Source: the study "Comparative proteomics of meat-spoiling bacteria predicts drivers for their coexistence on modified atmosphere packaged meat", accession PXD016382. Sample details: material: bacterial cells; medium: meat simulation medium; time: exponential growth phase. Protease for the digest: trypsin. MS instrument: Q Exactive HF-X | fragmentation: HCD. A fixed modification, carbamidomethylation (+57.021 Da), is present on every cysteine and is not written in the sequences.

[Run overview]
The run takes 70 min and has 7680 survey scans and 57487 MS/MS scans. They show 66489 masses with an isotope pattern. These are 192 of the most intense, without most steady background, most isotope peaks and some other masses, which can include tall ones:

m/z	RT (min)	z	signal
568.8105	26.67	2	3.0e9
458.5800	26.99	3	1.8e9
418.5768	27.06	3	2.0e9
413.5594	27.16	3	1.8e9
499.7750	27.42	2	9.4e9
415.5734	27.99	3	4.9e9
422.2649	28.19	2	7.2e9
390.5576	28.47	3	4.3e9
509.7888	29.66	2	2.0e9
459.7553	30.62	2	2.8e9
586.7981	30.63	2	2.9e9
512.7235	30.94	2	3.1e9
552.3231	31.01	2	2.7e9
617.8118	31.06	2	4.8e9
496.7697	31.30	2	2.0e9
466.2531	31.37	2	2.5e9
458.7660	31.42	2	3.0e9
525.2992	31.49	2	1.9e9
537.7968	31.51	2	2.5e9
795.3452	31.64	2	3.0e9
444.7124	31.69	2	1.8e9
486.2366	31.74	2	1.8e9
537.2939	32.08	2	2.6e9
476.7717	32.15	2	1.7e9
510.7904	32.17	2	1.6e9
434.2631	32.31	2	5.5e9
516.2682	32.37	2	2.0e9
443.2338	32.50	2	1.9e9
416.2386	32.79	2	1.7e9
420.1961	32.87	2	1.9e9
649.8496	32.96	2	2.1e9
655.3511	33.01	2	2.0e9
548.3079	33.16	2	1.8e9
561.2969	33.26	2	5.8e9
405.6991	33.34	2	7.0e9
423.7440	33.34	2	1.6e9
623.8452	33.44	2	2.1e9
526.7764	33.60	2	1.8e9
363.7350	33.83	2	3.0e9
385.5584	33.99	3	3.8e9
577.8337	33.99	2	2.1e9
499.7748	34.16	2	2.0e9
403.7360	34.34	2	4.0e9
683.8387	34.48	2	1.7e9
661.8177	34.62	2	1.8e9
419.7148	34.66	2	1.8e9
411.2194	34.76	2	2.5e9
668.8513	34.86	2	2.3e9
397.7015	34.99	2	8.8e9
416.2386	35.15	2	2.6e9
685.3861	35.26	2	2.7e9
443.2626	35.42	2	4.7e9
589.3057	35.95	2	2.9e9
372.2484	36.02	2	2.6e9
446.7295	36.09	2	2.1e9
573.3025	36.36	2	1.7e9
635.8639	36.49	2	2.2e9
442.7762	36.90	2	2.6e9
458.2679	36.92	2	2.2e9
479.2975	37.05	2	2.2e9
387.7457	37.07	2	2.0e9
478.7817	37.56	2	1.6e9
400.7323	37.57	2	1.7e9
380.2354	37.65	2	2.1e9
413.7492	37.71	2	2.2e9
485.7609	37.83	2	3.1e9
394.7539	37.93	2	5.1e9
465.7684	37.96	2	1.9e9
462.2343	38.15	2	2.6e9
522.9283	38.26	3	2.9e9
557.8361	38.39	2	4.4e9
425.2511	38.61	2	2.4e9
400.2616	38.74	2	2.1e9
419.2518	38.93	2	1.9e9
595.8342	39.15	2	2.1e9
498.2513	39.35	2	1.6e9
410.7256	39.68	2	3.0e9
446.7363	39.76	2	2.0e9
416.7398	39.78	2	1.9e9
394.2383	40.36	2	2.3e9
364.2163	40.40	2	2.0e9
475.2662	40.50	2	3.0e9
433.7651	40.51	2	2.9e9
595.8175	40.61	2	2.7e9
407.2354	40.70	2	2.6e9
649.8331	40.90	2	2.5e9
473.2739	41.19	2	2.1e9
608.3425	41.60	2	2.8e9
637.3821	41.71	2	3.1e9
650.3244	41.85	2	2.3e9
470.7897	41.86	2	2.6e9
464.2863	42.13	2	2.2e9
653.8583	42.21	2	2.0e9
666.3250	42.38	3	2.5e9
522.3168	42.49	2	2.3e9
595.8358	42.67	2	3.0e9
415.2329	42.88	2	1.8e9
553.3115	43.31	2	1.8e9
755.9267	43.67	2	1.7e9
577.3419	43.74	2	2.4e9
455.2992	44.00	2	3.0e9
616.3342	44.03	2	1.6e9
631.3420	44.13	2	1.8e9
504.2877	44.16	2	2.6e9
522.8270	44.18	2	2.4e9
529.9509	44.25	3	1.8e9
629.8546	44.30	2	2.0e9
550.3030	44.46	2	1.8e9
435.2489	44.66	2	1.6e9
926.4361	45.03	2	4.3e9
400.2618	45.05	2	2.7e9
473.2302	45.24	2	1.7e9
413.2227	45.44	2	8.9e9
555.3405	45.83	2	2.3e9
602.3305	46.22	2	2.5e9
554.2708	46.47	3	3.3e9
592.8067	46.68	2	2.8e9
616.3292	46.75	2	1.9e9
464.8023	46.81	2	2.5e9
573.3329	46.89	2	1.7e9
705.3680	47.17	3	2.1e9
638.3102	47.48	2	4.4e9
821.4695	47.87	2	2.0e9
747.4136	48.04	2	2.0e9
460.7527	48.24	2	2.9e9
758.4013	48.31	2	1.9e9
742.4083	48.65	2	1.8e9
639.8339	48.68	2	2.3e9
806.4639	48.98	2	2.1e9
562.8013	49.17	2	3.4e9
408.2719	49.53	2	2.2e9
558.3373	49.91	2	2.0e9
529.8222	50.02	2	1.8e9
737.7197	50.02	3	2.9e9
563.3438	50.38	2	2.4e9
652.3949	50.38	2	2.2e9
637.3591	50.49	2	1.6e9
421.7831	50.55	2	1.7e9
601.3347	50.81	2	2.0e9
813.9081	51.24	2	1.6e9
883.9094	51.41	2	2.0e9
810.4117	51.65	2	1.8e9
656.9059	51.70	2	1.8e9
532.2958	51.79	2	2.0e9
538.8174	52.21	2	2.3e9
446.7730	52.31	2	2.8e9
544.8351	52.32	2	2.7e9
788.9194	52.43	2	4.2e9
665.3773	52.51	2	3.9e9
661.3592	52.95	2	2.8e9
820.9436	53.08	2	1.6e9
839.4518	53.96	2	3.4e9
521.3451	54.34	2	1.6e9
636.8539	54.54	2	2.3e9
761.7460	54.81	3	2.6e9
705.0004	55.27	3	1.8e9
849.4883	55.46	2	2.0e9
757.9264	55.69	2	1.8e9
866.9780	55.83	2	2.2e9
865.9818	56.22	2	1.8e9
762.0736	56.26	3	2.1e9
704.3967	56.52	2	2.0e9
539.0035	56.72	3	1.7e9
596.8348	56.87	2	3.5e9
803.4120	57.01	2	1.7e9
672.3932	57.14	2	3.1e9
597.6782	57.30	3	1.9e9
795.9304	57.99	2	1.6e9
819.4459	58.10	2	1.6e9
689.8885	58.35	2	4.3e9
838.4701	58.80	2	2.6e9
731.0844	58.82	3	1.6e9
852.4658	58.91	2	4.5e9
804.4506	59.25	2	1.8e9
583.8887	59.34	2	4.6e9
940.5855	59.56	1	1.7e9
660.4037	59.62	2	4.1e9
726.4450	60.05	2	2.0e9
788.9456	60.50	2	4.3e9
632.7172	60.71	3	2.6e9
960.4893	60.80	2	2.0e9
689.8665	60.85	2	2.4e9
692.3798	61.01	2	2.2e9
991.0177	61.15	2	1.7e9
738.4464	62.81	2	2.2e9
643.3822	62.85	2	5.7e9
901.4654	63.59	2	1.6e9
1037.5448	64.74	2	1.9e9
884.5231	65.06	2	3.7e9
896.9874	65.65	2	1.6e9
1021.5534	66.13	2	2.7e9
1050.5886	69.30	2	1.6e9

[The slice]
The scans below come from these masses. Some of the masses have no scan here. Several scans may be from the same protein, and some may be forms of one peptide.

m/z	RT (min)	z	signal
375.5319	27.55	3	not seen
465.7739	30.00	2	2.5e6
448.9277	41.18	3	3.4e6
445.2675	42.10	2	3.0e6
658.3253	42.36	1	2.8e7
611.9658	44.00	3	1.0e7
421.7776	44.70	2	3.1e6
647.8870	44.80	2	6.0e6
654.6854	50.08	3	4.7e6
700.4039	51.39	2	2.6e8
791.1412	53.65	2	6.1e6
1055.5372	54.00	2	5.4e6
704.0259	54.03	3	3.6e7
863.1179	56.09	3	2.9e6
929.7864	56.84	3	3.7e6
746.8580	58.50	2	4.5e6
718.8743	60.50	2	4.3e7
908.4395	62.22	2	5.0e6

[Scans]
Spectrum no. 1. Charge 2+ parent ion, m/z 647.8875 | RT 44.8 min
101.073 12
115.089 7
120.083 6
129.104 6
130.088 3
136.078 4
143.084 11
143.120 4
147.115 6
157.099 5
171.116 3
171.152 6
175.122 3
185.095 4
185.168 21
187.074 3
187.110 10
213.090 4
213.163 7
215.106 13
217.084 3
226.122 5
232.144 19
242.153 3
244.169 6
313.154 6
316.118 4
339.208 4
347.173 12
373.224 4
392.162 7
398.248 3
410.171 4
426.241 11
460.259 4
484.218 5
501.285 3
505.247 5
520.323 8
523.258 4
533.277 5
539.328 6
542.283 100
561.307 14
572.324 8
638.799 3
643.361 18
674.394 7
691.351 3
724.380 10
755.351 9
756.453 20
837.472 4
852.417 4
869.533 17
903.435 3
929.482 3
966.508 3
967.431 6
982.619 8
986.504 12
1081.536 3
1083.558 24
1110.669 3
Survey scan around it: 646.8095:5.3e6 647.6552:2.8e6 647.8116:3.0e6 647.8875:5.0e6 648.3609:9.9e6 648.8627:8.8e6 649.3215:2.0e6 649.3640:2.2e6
Assigned peaks:
- 175.122: y1 +R
- 373.224: y3 +PT
- 501.285: y4 +Q
- 572.324: y5 +A
- 643.361: y6 +A
- 756.453: y7 +I
- 869.533: y8 +L
- 982.619: y9 +L
- 1110.669: y10 +Q
- 185.095: b2 +SP
- 313.154: b3 +Q
- 426.241: b4 +L
- 539.328: b5 +L
- 157.099: a2
- 398.248: a4
- 101.073: imm(Q)
Peptide candidates:
  SPQLLIAAQPTR	very high
Probable co-eluting peptide: AAADELGM(ox)PLYK [z=2] - b2 143.084, y1 147.115, y4 520.323, y6 724.380, y8 966.508, y9 1081.536

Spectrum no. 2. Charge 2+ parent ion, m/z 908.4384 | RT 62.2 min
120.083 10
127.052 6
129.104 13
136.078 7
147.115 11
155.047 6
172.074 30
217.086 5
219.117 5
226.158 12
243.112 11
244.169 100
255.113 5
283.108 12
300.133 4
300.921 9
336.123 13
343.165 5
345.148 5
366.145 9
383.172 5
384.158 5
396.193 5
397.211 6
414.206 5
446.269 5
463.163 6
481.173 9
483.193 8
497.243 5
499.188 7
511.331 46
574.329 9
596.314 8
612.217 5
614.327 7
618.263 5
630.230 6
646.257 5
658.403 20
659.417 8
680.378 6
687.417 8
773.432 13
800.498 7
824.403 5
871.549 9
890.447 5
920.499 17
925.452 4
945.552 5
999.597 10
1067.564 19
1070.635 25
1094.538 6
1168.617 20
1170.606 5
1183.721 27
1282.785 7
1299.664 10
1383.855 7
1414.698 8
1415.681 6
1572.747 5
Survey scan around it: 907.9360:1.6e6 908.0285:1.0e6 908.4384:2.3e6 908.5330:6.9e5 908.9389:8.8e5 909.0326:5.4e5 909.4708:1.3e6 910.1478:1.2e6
Assigned peaks:
- 147.115: y1 +K
- 244.169: y2 +P
- 511.331: y5 +PGI
- 658.403: y6 +F
- 773.432: y7 +D
- 920.499: y8 +F
- 1067.564: y9 +F
- 1168.617: y10 +T
- 1299.664: y11 +M
- 1414.698: y12 +D
- 1572.747: y14 +GT
- 172.074: b2 +GN
- 243.112: b3 +A
- 300.133: b4 +G
- 129.104: y1-H2O
- 226.158: y2-H2O
- 155.047: b2-NH3
- 283.108: b4-NH3
- 383.172: b5-H2O
- 384.158: b5-NH3
- 499.188: b6-NH3
- 630.230: b7-NH3
- 217.086: int TD
- 345.148: int AGTD
- 120.083: imm(F)
Peptide candidates:
  GNAGTDMTFFDFPGIPK with an M+1 precursor	very high

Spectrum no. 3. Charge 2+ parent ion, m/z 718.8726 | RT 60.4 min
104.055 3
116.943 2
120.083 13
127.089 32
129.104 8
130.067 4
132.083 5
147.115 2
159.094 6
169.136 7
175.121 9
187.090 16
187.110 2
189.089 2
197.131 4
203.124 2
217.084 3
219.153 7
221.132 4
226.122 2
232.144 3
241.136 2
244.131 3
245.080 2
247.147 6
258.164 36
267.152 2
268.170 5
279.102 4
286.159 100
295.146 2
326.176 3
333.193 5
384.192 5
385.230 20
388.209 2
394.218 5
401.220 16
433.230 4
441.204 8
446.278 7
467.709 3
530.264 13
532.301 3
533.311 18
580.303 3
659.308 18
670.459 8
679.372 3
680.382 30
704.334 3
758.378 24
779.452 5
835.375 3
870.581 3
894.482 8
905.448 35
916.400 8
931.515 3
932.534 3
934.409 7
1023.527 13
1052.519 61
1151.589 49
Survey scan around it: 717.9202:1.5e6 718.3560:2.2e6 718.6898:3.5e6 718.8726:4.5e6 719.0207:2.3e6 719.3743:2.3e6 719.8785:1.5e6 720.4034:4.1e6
Assigned peaks:
- 175.121: y1 +R
- 401.220: y3 +PE
- 530.264: y4 +E
- 659.308: y5 +E
- 758.378: y6 +V
- 905.448: y7 +F
- 1052.519: y8 +F
- 1151.589: y9 +V
- 286.159: b2 +VW
- 385.230: b3 +V
- 532.301: b4 +F
- 679.372: b5 +F
- 384.192: y3-NH3
- 258.164: a2
- 219.153: int VF-CO
- 247.147: int VF
- 267.152: int FF-CO
- 295.146: int FF
- 394.218: int VFF
- 433.230: int WVF
- 580.303: int WVFF
- 120.083: imm(F)
- 159.094: imm(W)
Peptide candidates:
  VWVFFVEEPER	very high

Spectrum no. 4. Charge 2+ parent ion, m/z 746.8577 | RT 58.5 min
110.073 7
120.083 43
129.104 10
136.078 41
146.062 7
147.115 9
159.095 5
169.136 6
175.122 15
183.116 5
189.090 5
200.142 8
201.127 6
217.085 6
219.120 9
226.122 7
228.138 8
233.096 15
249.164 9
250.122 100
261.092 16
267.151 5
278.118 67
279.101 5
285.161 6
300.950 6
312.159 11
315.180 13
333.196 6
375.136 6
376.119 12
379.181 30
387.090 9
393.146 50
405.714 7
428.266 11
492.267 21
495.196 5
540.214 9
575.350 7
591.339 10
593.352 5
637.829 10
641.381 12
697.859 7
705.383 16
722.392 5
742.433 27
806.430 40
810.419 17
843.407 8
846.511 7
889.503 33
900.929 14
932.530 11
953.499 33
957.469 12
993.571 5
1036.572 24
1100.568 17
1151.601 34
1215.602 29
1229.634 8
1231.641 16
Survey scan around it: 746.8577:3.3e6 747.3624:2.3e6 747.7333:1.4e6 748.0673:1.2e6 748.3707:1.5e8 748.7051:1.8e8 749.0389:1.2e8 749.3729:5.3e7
Assigned peaks:
- 175.122: y1 +R
- 379.181: y3 +GM(ox)
- 492.267: y4 +L
- 591.339: y5 +V
- 705.383: y6 +N
- 806.430: y7 +T
- 953.499: y8 +F
- 1100.568: y9 +F
- 1215.602: y10 +D
- 278.118: b2 +NY
- 393.146: b3 +D
- 540.214: b4 +F
- 315.180: y3-CH4SO
- 428.266: y4-CH4SO
- 641.381: y6-CH4SO
- 742.433: y7-CH4SO
- 889.503: y8-CH4SO
- 1036.572: y9-CH4SO
- 1151.601: y10-CH4SO
- 261.092: b2-NH3
- 375.136: b3-H2O
- 376.119: b3-NH3
- 250.122: a2
- 279.101: int YD
- 120.083: imm(F)
- 136.078: imm(Y)
Peptide candidates:
  NYDFFTNVLGM(ox)R	very high

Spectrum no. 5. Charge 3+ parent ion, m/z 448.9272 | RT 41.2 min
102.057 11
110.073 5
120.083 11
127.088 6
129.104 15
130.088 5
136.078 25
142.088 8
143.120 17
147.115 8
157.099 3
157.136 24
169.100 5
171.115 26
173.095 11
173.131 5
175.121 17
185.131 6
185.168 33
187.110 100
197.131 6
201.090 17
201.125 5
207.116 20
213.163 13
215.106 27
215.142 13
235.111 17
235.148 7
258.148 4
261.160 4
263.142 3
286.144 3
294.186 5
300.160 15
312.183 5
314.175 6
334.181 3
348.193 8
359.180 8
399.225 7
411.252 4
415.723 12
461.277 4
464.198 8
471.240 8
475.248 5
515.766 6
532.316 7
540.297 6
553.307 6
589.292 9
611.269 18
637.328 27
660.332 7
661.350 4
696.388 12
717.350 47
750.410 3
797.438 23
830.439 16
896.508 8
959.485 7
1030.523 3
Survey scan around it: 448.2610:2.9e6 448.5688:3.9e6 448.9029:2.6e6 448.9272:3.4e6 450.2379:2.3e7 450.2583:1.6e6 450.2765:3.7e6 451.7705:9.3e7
Assigned peaks:
- 147.115: y1 +K
- 261.160: y2 +N
- 348.193: y3 +S
- 461.277: y4 +L
- 532.316: y5 +A
- 201.090: b2 +EA
- 314.175: b3 +I
- 129.104: y1-H2O
- 130.088: y1-NH3
- 258.148: y5-NH3(2+)
- 553.307: b5-H2O
- 102.057: a1
- 173.095: a2
Peptide candidates:
  EAIKEIEALSNK	high
Probable co-eluting peptide: DVVAEIGANYHR [z=3] - y1 175.121, b2 215.106, y2 312.183, y3 475.248, y4 589.292, y5 660.332, y6 717.350, y7 830.439, y8 959.485, y9 1030.523

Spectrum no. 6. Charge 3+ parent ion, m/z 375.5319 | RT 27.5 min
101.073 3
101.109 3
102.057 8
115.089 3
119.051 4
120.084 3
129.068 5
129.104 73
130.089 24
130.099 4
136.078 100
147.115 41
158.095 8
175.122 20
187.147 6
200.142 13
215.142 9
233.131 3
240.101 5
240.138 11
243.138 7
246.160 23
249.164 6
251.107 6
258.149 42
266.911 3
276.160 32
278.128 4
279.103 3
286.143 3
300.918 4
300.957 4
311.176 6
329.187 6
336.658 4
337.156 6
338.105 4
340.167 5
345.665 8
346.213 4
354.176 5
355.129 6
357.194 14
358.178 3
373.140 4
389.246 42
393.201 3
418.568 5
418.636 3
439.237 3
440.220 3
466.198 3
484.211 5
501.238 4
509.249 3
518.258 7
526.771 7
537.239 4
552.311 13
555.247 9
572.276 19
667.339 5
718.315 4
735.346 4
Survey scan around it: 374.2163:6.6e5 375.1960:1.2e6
Assigned peaks: no ion series assigned
Peptide candidates: none found

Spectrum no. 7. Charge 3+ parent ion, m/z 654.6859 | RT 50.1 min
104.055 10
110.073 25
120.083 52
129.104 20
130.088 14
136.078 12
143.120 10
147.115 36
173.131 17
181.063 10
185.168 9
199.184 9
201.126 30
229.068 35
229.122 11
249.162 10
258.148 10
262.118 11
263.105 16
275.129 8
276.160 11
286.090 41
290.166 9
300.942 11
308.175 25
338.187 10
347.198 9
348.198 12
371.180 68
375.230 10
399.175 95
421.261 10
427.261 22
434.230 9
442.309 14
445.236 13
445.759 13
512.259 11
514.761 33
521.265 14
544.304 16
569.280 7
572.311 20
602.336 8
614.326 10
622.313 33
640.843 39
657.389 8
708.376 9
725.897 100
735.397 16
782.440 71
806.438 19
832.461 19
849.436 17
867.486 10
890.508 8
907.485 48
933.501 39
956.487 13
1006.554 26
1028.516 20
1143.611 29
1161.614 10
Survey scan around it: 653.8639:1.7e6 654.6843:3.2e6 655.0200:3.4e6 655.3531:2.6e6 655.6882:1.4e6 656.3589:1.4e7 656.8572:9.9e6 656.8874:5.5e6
Assigned peaks:
- 147.115: y1 +K
- 276.160: y2 +E
- 347.198: y3 +A
- 434.230: y4 +S
- 521.265: y5 +S
- 622.313: y6 +T
- 735.397: y7 +I
- 806.438: y8 +A
- 907.485: y9 +T
- 1006.554: y10 +V
- 1143.611: y11 +H
- 572.311: y11(2+)
- 640.843: y12(2+) +H
- 725.897: y14(2+) +GI
- 782.440: y15(2+) +I
- 867.486: y17(2+) +GL
- 229.068: b2 +MN(-nh3)
- 286.090: b3 +G
- 399.175: b4 +L
- 512.259: b5 +I
- 569.280: b6 +G
- 956.487: b9 +IHH
- 614.326: b12(2+) +VTA
- 129.104: y1-H2O
- 130.088: y1-NH3
- 258.148: y2-H2O
- 371.180: a4
- 173.131: int VT-CO
- 201.126: int VT
- 275.129: int HH
- 308.175: int GIH
- 338.187: int HVT
- 421.261: int IGIH
- 445.236: int GIHH
- 104.055: imm(M)
- 110.073: imm(H)
Peptide candidates:
  MN(-nh3)GLIGIHHVTAITSSAEK	moderate

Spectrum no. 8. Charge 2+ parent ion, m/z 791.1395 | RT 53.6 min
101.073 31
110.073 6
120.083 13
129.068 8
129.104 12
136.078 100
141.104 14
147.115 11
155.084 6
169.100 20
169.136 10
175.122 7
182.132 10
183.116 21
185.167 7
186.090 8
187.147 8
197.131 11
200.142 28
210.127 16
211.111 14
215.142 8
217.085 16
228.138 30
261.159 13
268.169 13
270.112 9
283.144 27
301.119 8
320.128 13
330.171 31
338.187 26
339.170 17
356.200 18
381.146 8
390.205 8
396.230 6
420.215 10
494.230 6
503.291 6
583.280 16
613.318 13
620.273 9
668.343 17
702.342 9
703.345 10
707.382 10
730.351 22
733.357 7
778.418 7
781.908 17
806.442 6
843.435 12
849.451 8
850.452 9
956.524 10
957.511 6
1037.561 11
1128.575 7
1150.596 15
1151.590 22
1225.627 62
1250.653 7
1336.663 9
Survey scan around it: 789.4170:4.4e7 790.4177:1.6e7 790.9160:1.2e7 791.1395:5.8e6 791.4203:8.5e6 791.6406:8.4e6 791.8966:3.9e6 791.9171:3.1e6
Assigned peaks: no ion series assigned
Peptide candidates: unidentified

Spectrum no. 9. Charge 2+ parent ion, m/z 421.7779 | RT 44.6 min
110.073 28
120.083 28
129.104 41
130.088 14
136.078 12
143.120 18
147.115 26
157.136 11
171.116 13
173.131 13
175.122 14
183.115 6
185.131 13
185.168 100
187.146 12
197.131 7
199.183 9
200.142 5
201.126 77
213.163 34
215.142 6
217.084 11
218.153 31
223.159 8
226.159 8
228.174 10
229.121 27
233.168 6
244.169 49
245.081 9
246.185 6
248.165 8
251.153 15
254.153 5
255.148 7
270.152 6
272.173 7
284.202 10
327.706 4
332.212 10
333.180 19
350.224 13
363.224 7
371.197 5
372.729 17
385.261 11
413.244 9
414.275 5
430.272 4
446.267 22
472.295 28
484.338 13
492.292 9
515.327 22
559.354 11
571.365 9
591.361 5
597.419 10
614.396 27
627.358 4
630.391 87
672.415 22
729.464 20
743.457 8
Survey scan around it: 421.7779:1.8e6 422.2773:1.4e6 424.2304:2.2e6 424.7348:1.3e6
Assigned peaks:
- 147.115: y1 +K
- 218.153: y2 +A
- 333.180: y3 +D
- 446.267: y4 +L
- 559.354: y5 +I
- 630.391: y6 +A
- 729.464: y7 +V
- 213.163: b2 +IV
- 284.202: b3 +A
- 129.104: y1-H2O
- 130.088: y1-NH3
- 200.142: y2-H2O
- 201.126: y2-NH3
- 185.168: a2
- 143.120: int VA-CO
- 157.136: int AI-CO
- 171.116: int VA
- 185.131: int AI
- 229.121: int LD
- 413.244: int AILD
Peptide candidates:
  IVAILDAK	very high

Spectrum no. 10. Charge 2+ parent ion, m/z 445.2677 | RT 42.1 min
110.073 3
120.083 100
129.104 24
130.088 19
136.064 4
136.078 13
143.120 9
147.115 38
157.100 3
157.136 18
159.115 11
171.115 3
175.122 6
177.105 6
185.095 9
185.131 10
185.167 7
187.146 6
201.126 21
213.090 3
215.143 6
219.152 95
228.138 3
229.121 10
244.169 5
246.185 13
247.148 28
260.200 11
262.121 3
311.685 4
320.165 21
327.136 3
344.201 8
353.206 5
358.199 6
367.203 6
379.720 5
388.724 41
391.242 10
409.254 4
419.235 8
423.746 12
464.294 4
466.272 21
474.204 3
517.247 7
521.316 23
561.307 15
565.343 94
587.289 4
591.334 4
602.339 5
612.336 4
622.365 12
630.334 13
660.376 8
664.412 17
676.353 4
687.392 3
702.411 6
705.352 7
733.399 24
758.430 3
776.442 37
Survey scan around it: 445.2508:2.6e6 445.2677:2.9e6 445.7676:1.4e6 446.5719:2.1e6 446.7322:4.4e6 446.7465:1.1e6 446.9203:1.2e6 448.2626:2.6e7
Assigned peaks:
- 147.115: y1 +K
- 260.200: y2 +L
- 464.294: y4 +GF
- 521.316: y5 +G
- 622.365: y6 +T
- 311.685: y6(2+)
- 353.206: y7(2+) +T(-h2o)
- 776.442: y8 +A
- 388.724: y8(2+)
- 185.131: b2 +LA
- 630.334: b7
- 129.104: y1-H2O
- 130.088: y1-NH3
- 687.392: y7-H2O
- 344.201: y7-H2O(2+)
- 758.430: y8-H2O
- 379.720: y8-H2O(2+)
- 157.136: a2
- 602.339: a7
- 262.121: int GGF
- 120.083: imm(F)
Peptide candidates:
  LAT(-h2o)TGGFLK	high

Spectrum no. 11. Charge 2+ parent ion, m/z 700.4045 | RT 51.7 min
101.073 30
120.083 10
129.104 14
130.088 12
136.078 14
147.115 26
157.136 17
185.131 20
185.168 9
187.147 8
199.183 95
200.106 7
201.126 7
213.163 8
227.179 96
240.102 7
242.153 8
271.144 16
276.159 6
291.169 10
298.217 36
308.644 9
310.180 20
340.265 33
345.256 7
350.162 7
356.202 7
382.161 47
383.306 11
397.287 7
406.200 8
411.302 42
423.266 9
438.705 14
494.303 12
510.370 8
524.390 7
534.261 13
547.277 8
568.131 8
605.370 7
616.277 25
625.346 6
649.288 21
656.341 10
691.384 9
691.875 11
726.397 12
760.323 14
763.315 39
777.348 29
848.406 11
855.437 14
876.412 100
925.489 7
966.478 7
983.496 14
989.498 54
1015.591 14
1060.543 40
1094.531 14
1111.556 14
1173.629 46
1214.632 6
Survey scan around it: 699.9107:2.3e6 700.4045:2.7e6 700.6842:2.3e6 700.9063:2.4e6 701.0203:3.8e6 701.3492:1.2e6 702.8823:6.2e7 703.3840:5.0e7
Assigned peaks:
- 147.115: y1 +K
- 291.169: y3 +SG
- 406.200: y4 +D
- 534.261: y5 +Q
- 649.288: y6 +D
- 777.348: y7 +Q
- 876.412: y8 +V
- 989.498: y9 +I
- 1060.543: y10 +A
- 1173.629: y11 +L
- 227.179: b2 +LI
- 340.265: b3 +L
- 411.302: b4 +A
- 524.390: b5 +I
- 129.104: y1-H2O
- 130.088: y1-NH3
- 760.323: y7-NH3
- 199.183: a2
- 383.306: a4
- 157.136: int LA-CO
- 185.131: int LA
- 185.168: int IV-CO
- 213.163: int IV
- 298.217: int ILA
- 397.287: int LAIV
- 101.073: imm(Q)
Peptide candidates:
  LILAIVQDQDSGK	very high

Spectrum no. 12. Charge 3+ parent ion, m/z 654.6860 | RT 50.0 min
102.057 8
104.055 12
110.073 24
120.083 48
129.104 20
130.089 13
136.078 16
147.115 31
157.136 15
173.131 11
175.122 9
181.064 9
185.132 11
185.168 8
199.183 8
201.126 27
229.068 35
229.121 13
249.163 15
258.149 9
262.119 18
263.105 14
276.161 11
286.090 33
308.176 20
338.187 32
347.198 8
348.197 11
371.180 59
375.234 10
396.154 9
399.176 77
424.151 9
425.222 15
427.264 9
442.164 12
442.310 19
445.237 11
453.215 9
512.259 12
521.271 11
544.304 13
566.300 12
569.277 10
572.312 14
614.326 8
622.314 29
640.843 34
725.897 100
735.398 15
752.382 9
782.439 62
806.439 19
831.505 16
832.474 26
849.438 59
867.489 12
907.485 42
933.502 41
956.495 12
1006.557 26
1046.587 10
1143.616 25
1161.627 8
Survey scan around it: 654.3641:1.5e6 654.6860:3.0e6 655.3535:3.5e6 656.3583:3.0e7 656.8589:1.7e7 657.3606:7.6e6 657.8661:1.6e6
Assigned peaks:
- 147.115: y1 +K
- 276.161: y2 +E
- 347.198: y3 +A
- 622.314: y6 +TSS
- 735.398: y7 +I
- 806.439: y8 +A
- 907.485: y9 +T
- 1006.557: y10 +V
- 1143.616: y11 +H
- 572.312: y11(2+)
- 640.843: y12(2+) +H
- 725.897: y14(2+) +GI
- 782.439: y15(2+) +I
- 867.489: y17(2+) +GL
- 229.068: b2 +MN(-nh3)
- 286.090: b3 +G
- 399.176: b4 +L
- 512.259: b5 +I
- 956.495: b9
- 614.326: b12(2+) +VTA
- 129.104: y1-H2O
- 130.089: y1-NH3
- 258.149: y2-H2O
- 445.237: y9-H2O(2+)
- 371.180: a4
- 157.136: int AI-CO
- 173.131: int VT-CO
- 185.132: int AI
- 201.126: int VT
- 308.176: int GIH
- 338.187: int HVT
- 102.057: imm(E)
- 104.055: imm(M)
- 110.073: imm(H)
Peptide candidates:
  MN(-nh3)GLIGIHHVTAITSSAEK	moderate

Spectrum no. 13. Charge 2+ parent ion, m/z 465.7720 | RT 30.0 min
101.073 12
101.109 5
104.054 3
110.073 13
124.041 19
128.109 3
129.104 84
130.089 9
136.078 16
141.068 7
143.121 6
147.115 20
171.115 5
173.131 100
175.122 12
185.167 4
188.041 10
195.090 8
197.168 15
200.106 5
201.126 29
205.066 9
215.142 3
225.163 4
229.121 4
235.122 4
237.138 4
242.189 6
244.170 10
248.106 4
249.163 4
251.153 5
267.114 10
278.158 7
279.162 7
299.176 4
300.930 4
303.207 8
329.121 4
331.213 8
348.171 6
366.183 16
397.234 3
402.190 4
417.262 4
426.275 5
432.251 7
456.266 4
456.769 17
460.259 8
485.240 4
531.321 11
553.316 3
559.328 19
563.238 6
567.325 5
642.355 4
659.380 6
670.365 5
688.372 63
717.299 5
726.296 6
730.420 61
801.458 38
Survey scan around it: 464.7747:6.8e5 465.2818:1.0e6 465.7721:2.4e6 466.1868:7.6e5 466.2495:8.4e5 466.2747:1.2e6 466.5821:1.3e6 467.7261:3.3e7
Assigned peaks:
- 147.115: y1 +K
- 303.207: y3 +GV
- 432.251: y4 +E
- 531.321: y5 +V
- 659.380: y6 +Q
- 730.420: y7 +A
- 201.126: b2 +TV
- 129.104: y1-H2O
- 130.089: y1-NH3
- 642.355: y6-NH3
- 173.131: a2
- 244.170: a3
- 456.769: parent-H2O(2+)
- 299.176: int VAQ
- 101.073: imm(Q)
- 101.109: imm(K)
Peptide candidates:
  TVAQVEGVK	very high

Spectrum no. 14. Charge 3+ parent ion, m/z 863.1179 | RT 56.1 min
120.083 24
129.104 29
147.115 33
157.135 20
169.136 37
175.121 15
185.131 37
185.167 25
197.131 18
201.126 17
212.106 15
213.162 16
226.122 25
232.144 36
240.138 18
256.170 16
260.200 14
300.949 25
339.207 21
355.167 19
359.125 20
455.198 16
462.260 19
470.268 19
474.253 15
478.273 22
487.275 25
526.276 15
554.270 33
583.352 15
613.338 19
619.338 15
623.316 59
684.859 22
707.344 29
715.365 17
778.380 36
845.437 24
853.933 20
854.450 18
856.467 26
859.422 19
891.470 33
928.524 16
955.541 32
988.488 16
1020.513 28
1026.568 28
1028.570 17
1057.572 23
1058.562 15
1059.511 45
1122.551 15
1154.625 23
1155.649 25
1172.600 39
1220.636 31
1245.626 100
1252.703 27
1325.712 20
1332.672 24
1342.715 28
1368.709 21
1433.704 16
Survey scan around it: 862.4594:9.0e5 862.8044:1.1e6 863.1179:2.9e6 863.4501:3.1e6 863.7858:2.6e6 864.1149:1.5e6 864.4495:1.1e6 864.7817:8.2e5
Assigned peaks:
- 175.121: y1 +R
- 232.144: y2 +G
- 462.260: y4 +MV
- 707.344: y6 +NM
- 778.380: y7 +A
- 891.470: y8 +L
- 1020.513: y9 +E
- 1245.626: y11 +PQ
- 623.316: y11(2+)
- 1332.672: y12 +S
- 1433.704: y13 +T
- 856.467: b9
- 955.541: b10 +V
- 478.273: b10(2+)
- 1026.568: b11 +A
- 1154.625: b12 +Q
- 1342.715: b14 +TS
- 355.167: b4-NH3
- 619.338: b13-H2O(2+)
Peptide candidates:
  KGEGIGTVNVAQTSPQELANMMVGR	high

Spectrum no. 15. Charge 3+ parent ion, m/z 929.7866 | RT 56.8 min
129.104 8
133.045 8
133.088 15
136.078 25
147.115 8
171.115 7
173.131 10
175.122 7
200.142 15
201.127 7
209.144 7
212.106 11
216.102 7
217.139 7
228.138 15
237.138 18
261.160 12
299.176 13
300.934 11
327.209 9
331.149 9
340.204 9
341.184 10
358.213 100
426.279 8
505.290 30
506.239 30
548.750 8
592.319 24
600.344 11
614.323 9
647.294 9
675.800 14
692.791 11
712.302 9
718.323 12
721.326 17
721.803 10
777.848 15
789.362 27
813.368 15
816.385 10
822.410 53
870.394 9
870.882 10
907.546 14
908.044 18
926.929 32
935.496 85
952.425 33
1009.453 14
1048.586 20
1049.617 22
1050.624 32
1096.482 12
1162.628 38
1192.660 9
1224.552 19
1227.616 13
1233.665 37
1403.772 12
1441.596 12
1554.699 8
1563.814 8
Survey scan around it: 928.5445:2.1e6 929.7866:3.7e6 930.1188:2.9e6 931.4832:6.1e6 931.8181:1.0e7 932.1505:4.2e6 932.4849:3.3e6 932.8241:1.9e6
Assigned peaks:
- 147.115: y1 +K
- 261.160: y2 +N
- 358.213: y3 +P
- 505.290: y4 +F
- 592.319: y5 +S
- 822.410: y7 +TE
- 935.496: y8 +I
- 1048.586: y9 +I
- 1162.628: y10 +N
- 1233.665: y11 +A
- 1403.772: y13 +GL
- 1563.814: y14 +C
- 237.138: b2 +HV
- 506.239: b5 +GPD
- 718.323: b7 +PD
- 789.362: b8 +A
- 952.425: b9 +Y
- 1009.453: b10 +G
- 1096.482: b11 +S
- 548.750: b11(2+)
- 1224.552: b12 +Q
- 692.791: b13(2+) +C
- 1441.596: b14 +G
- 1554.699: b15 +L
- 777.848: b15(2+)
- 813.368: b16(2+) +A
- 870.394: b17(2+) +N
- 926.929: b18(2+) +I
- 129.104: y1-H2O
- 340.204: y3-H2O
- 341.184: y3-NH3
- 712.302: b14-H2O(2+)
- 209.144: a2
- 171.115: int GL
- 200.142: int NI-CO
- 212.106: int PN
- 216.102: int SQ
- 228.138: int NI
- 299.176: int LAN
- 331.149: int CGL
- 133.045: imm(C(cam))
- 136.078: imm(Y)
Peptide candidates:
  HVGPDPDAYGSQCGLANIITESFPNK	very high

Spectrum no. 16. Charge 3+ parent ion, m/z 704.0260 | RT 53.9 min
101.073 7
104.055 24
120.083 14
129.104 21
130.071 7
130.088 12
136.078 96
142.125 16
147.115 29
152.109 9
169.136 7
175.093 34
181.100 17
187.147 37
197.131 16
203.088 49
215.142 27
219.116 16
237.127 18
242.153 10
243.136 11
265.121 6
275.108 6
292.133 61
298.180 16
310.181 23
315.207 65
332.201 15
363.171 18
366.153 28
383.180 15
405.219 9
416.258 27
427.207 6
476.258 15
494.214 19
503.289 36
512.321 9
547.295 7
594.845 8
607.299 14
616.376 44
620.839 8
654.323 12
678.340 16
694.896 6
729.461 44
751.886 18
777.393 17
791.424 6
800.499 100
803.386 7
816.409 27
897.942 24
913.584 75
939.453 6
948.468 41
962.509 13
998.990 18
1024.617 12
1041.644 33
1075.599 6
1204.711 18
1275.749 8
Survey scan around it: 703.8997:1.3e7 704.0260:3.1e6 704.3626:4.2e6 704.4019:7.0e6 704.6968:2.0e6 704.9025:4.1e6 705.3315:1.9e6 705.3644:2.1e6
Assigned peaks:
- 147.115: y1 +K
- 310.181: y2 +Y
- 803.386: y6
- 620.839: y10(2+)
- 751.886: y12(2+) +FD
- 816.409: y13(2+) +E
- 897.942: y14(2+) +Y
- 948.468: y15(2+) +T
- 998.990: y16(2+) +T
- 215.142: b2 +LT
- 129.104: y1-H2O
- 130.088: y1-NH3
- 939.453: y15-H2O(2+)
- 197.131: b2-H2O
- 298.180: b3-H2O
- 187.147: a2
- 332.201: int AIF
- 363.171: int FNT
- 476.258: int IFNT
- 494.214: int FNTM
- 104.055: imm(M)
- 120.083: imm(F)
- 136.078: imm(Y)
Peptide candidates:
  LTTYEFDRPAIFNTMYK	very high

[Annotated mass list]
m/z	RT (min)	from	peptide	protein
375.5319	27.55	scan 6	unlabelled	-
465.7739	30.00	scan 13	TVAQVEGVK	Bifunctional oligoribonuclease/PAP phosphatase NrnA (A0A1D2K8M1)
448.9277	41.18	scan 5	EAIKEIEALSNK	nupO
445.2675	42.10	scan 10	LAT(-h2o)TGGFLK	darA
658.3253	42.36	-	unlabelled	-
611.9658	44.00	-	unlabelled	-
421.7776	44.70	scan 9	IVAILDAK	nupO
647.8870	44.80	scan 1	SPQLLIAAQPTR	nupO
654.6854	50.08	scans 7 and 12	MN(-nh3)GLIGIHHVTAITSSAEK (uncertain)	mhqA, if the peptide is right
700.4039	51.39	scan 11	LILAIVQDQDSGK	darA
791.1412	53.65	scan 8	unlabelled	-
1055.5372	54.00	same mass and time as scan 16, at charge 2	LTTYEFDRPAIFNTMYK	Bifunctional oligoribonuclease/PAP phosphatase NrnA (A0A1D2K8M1)
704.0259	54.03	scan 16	LTTYEFDRPAIFNTMYK	Bifunctional oligoribonuclease/PAP phosphatase NrnA (A0A1D2K8M1)
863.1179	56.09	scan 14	KGEGIGTVNVAQTSPQELANMMVGR	nupO
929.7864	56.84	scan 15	HVGPDPDAYGSQCGLANIITESFPNK	Bifunctional oligoribonuclease/PAP phosphatase NrnA (A0A1D2K8M1)
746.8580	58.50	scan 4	NYDFFTNVLGM(ox)R	mhqA
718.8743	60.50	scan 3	VWVFFVEEPER	Bifunctional oligoribonuclease/PAP phosphatase NrnA (A0A1D2K8M1)
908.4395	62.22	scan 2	GNAGTDMTFFDFPGIPK with an M+1 precursor	mhqA

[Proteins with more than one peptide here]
- Scans 1, 5, 9 and 14: 4 peptides of Guanosine ABC transporter (ATP-binding protein) (nupO, A0A2X0PZL5). These scans cover residues 116-127, 215-239, 420-431 and 480-487 of its 506 residues.
- Scans 2 and 4: 2 peptides of Hydroquinone-specific extradiol dioxygenase (mhqA, A0A2X0RZK8). These scans cover residues 20-31 and 54-70 of its 325 residues. Scans 7 and 12 may belong here too.
- Scans 3, 13, 15 and 16: 4 peptides of Bifunctional oligoribonuclease/PAP phosphatase NrnA (CNY62_08760, A0A1D2K8M1). These scans cover residues 20-45, 175-191 and 240-259 of its 309 residues.
- Scans 10 and 11: 2 peptides of Signal transduction receptor, cyclic di-AMP binding (darA, A0A1D2KF89). These scans cover residues 3-15 and 30-38 of its 109 residues.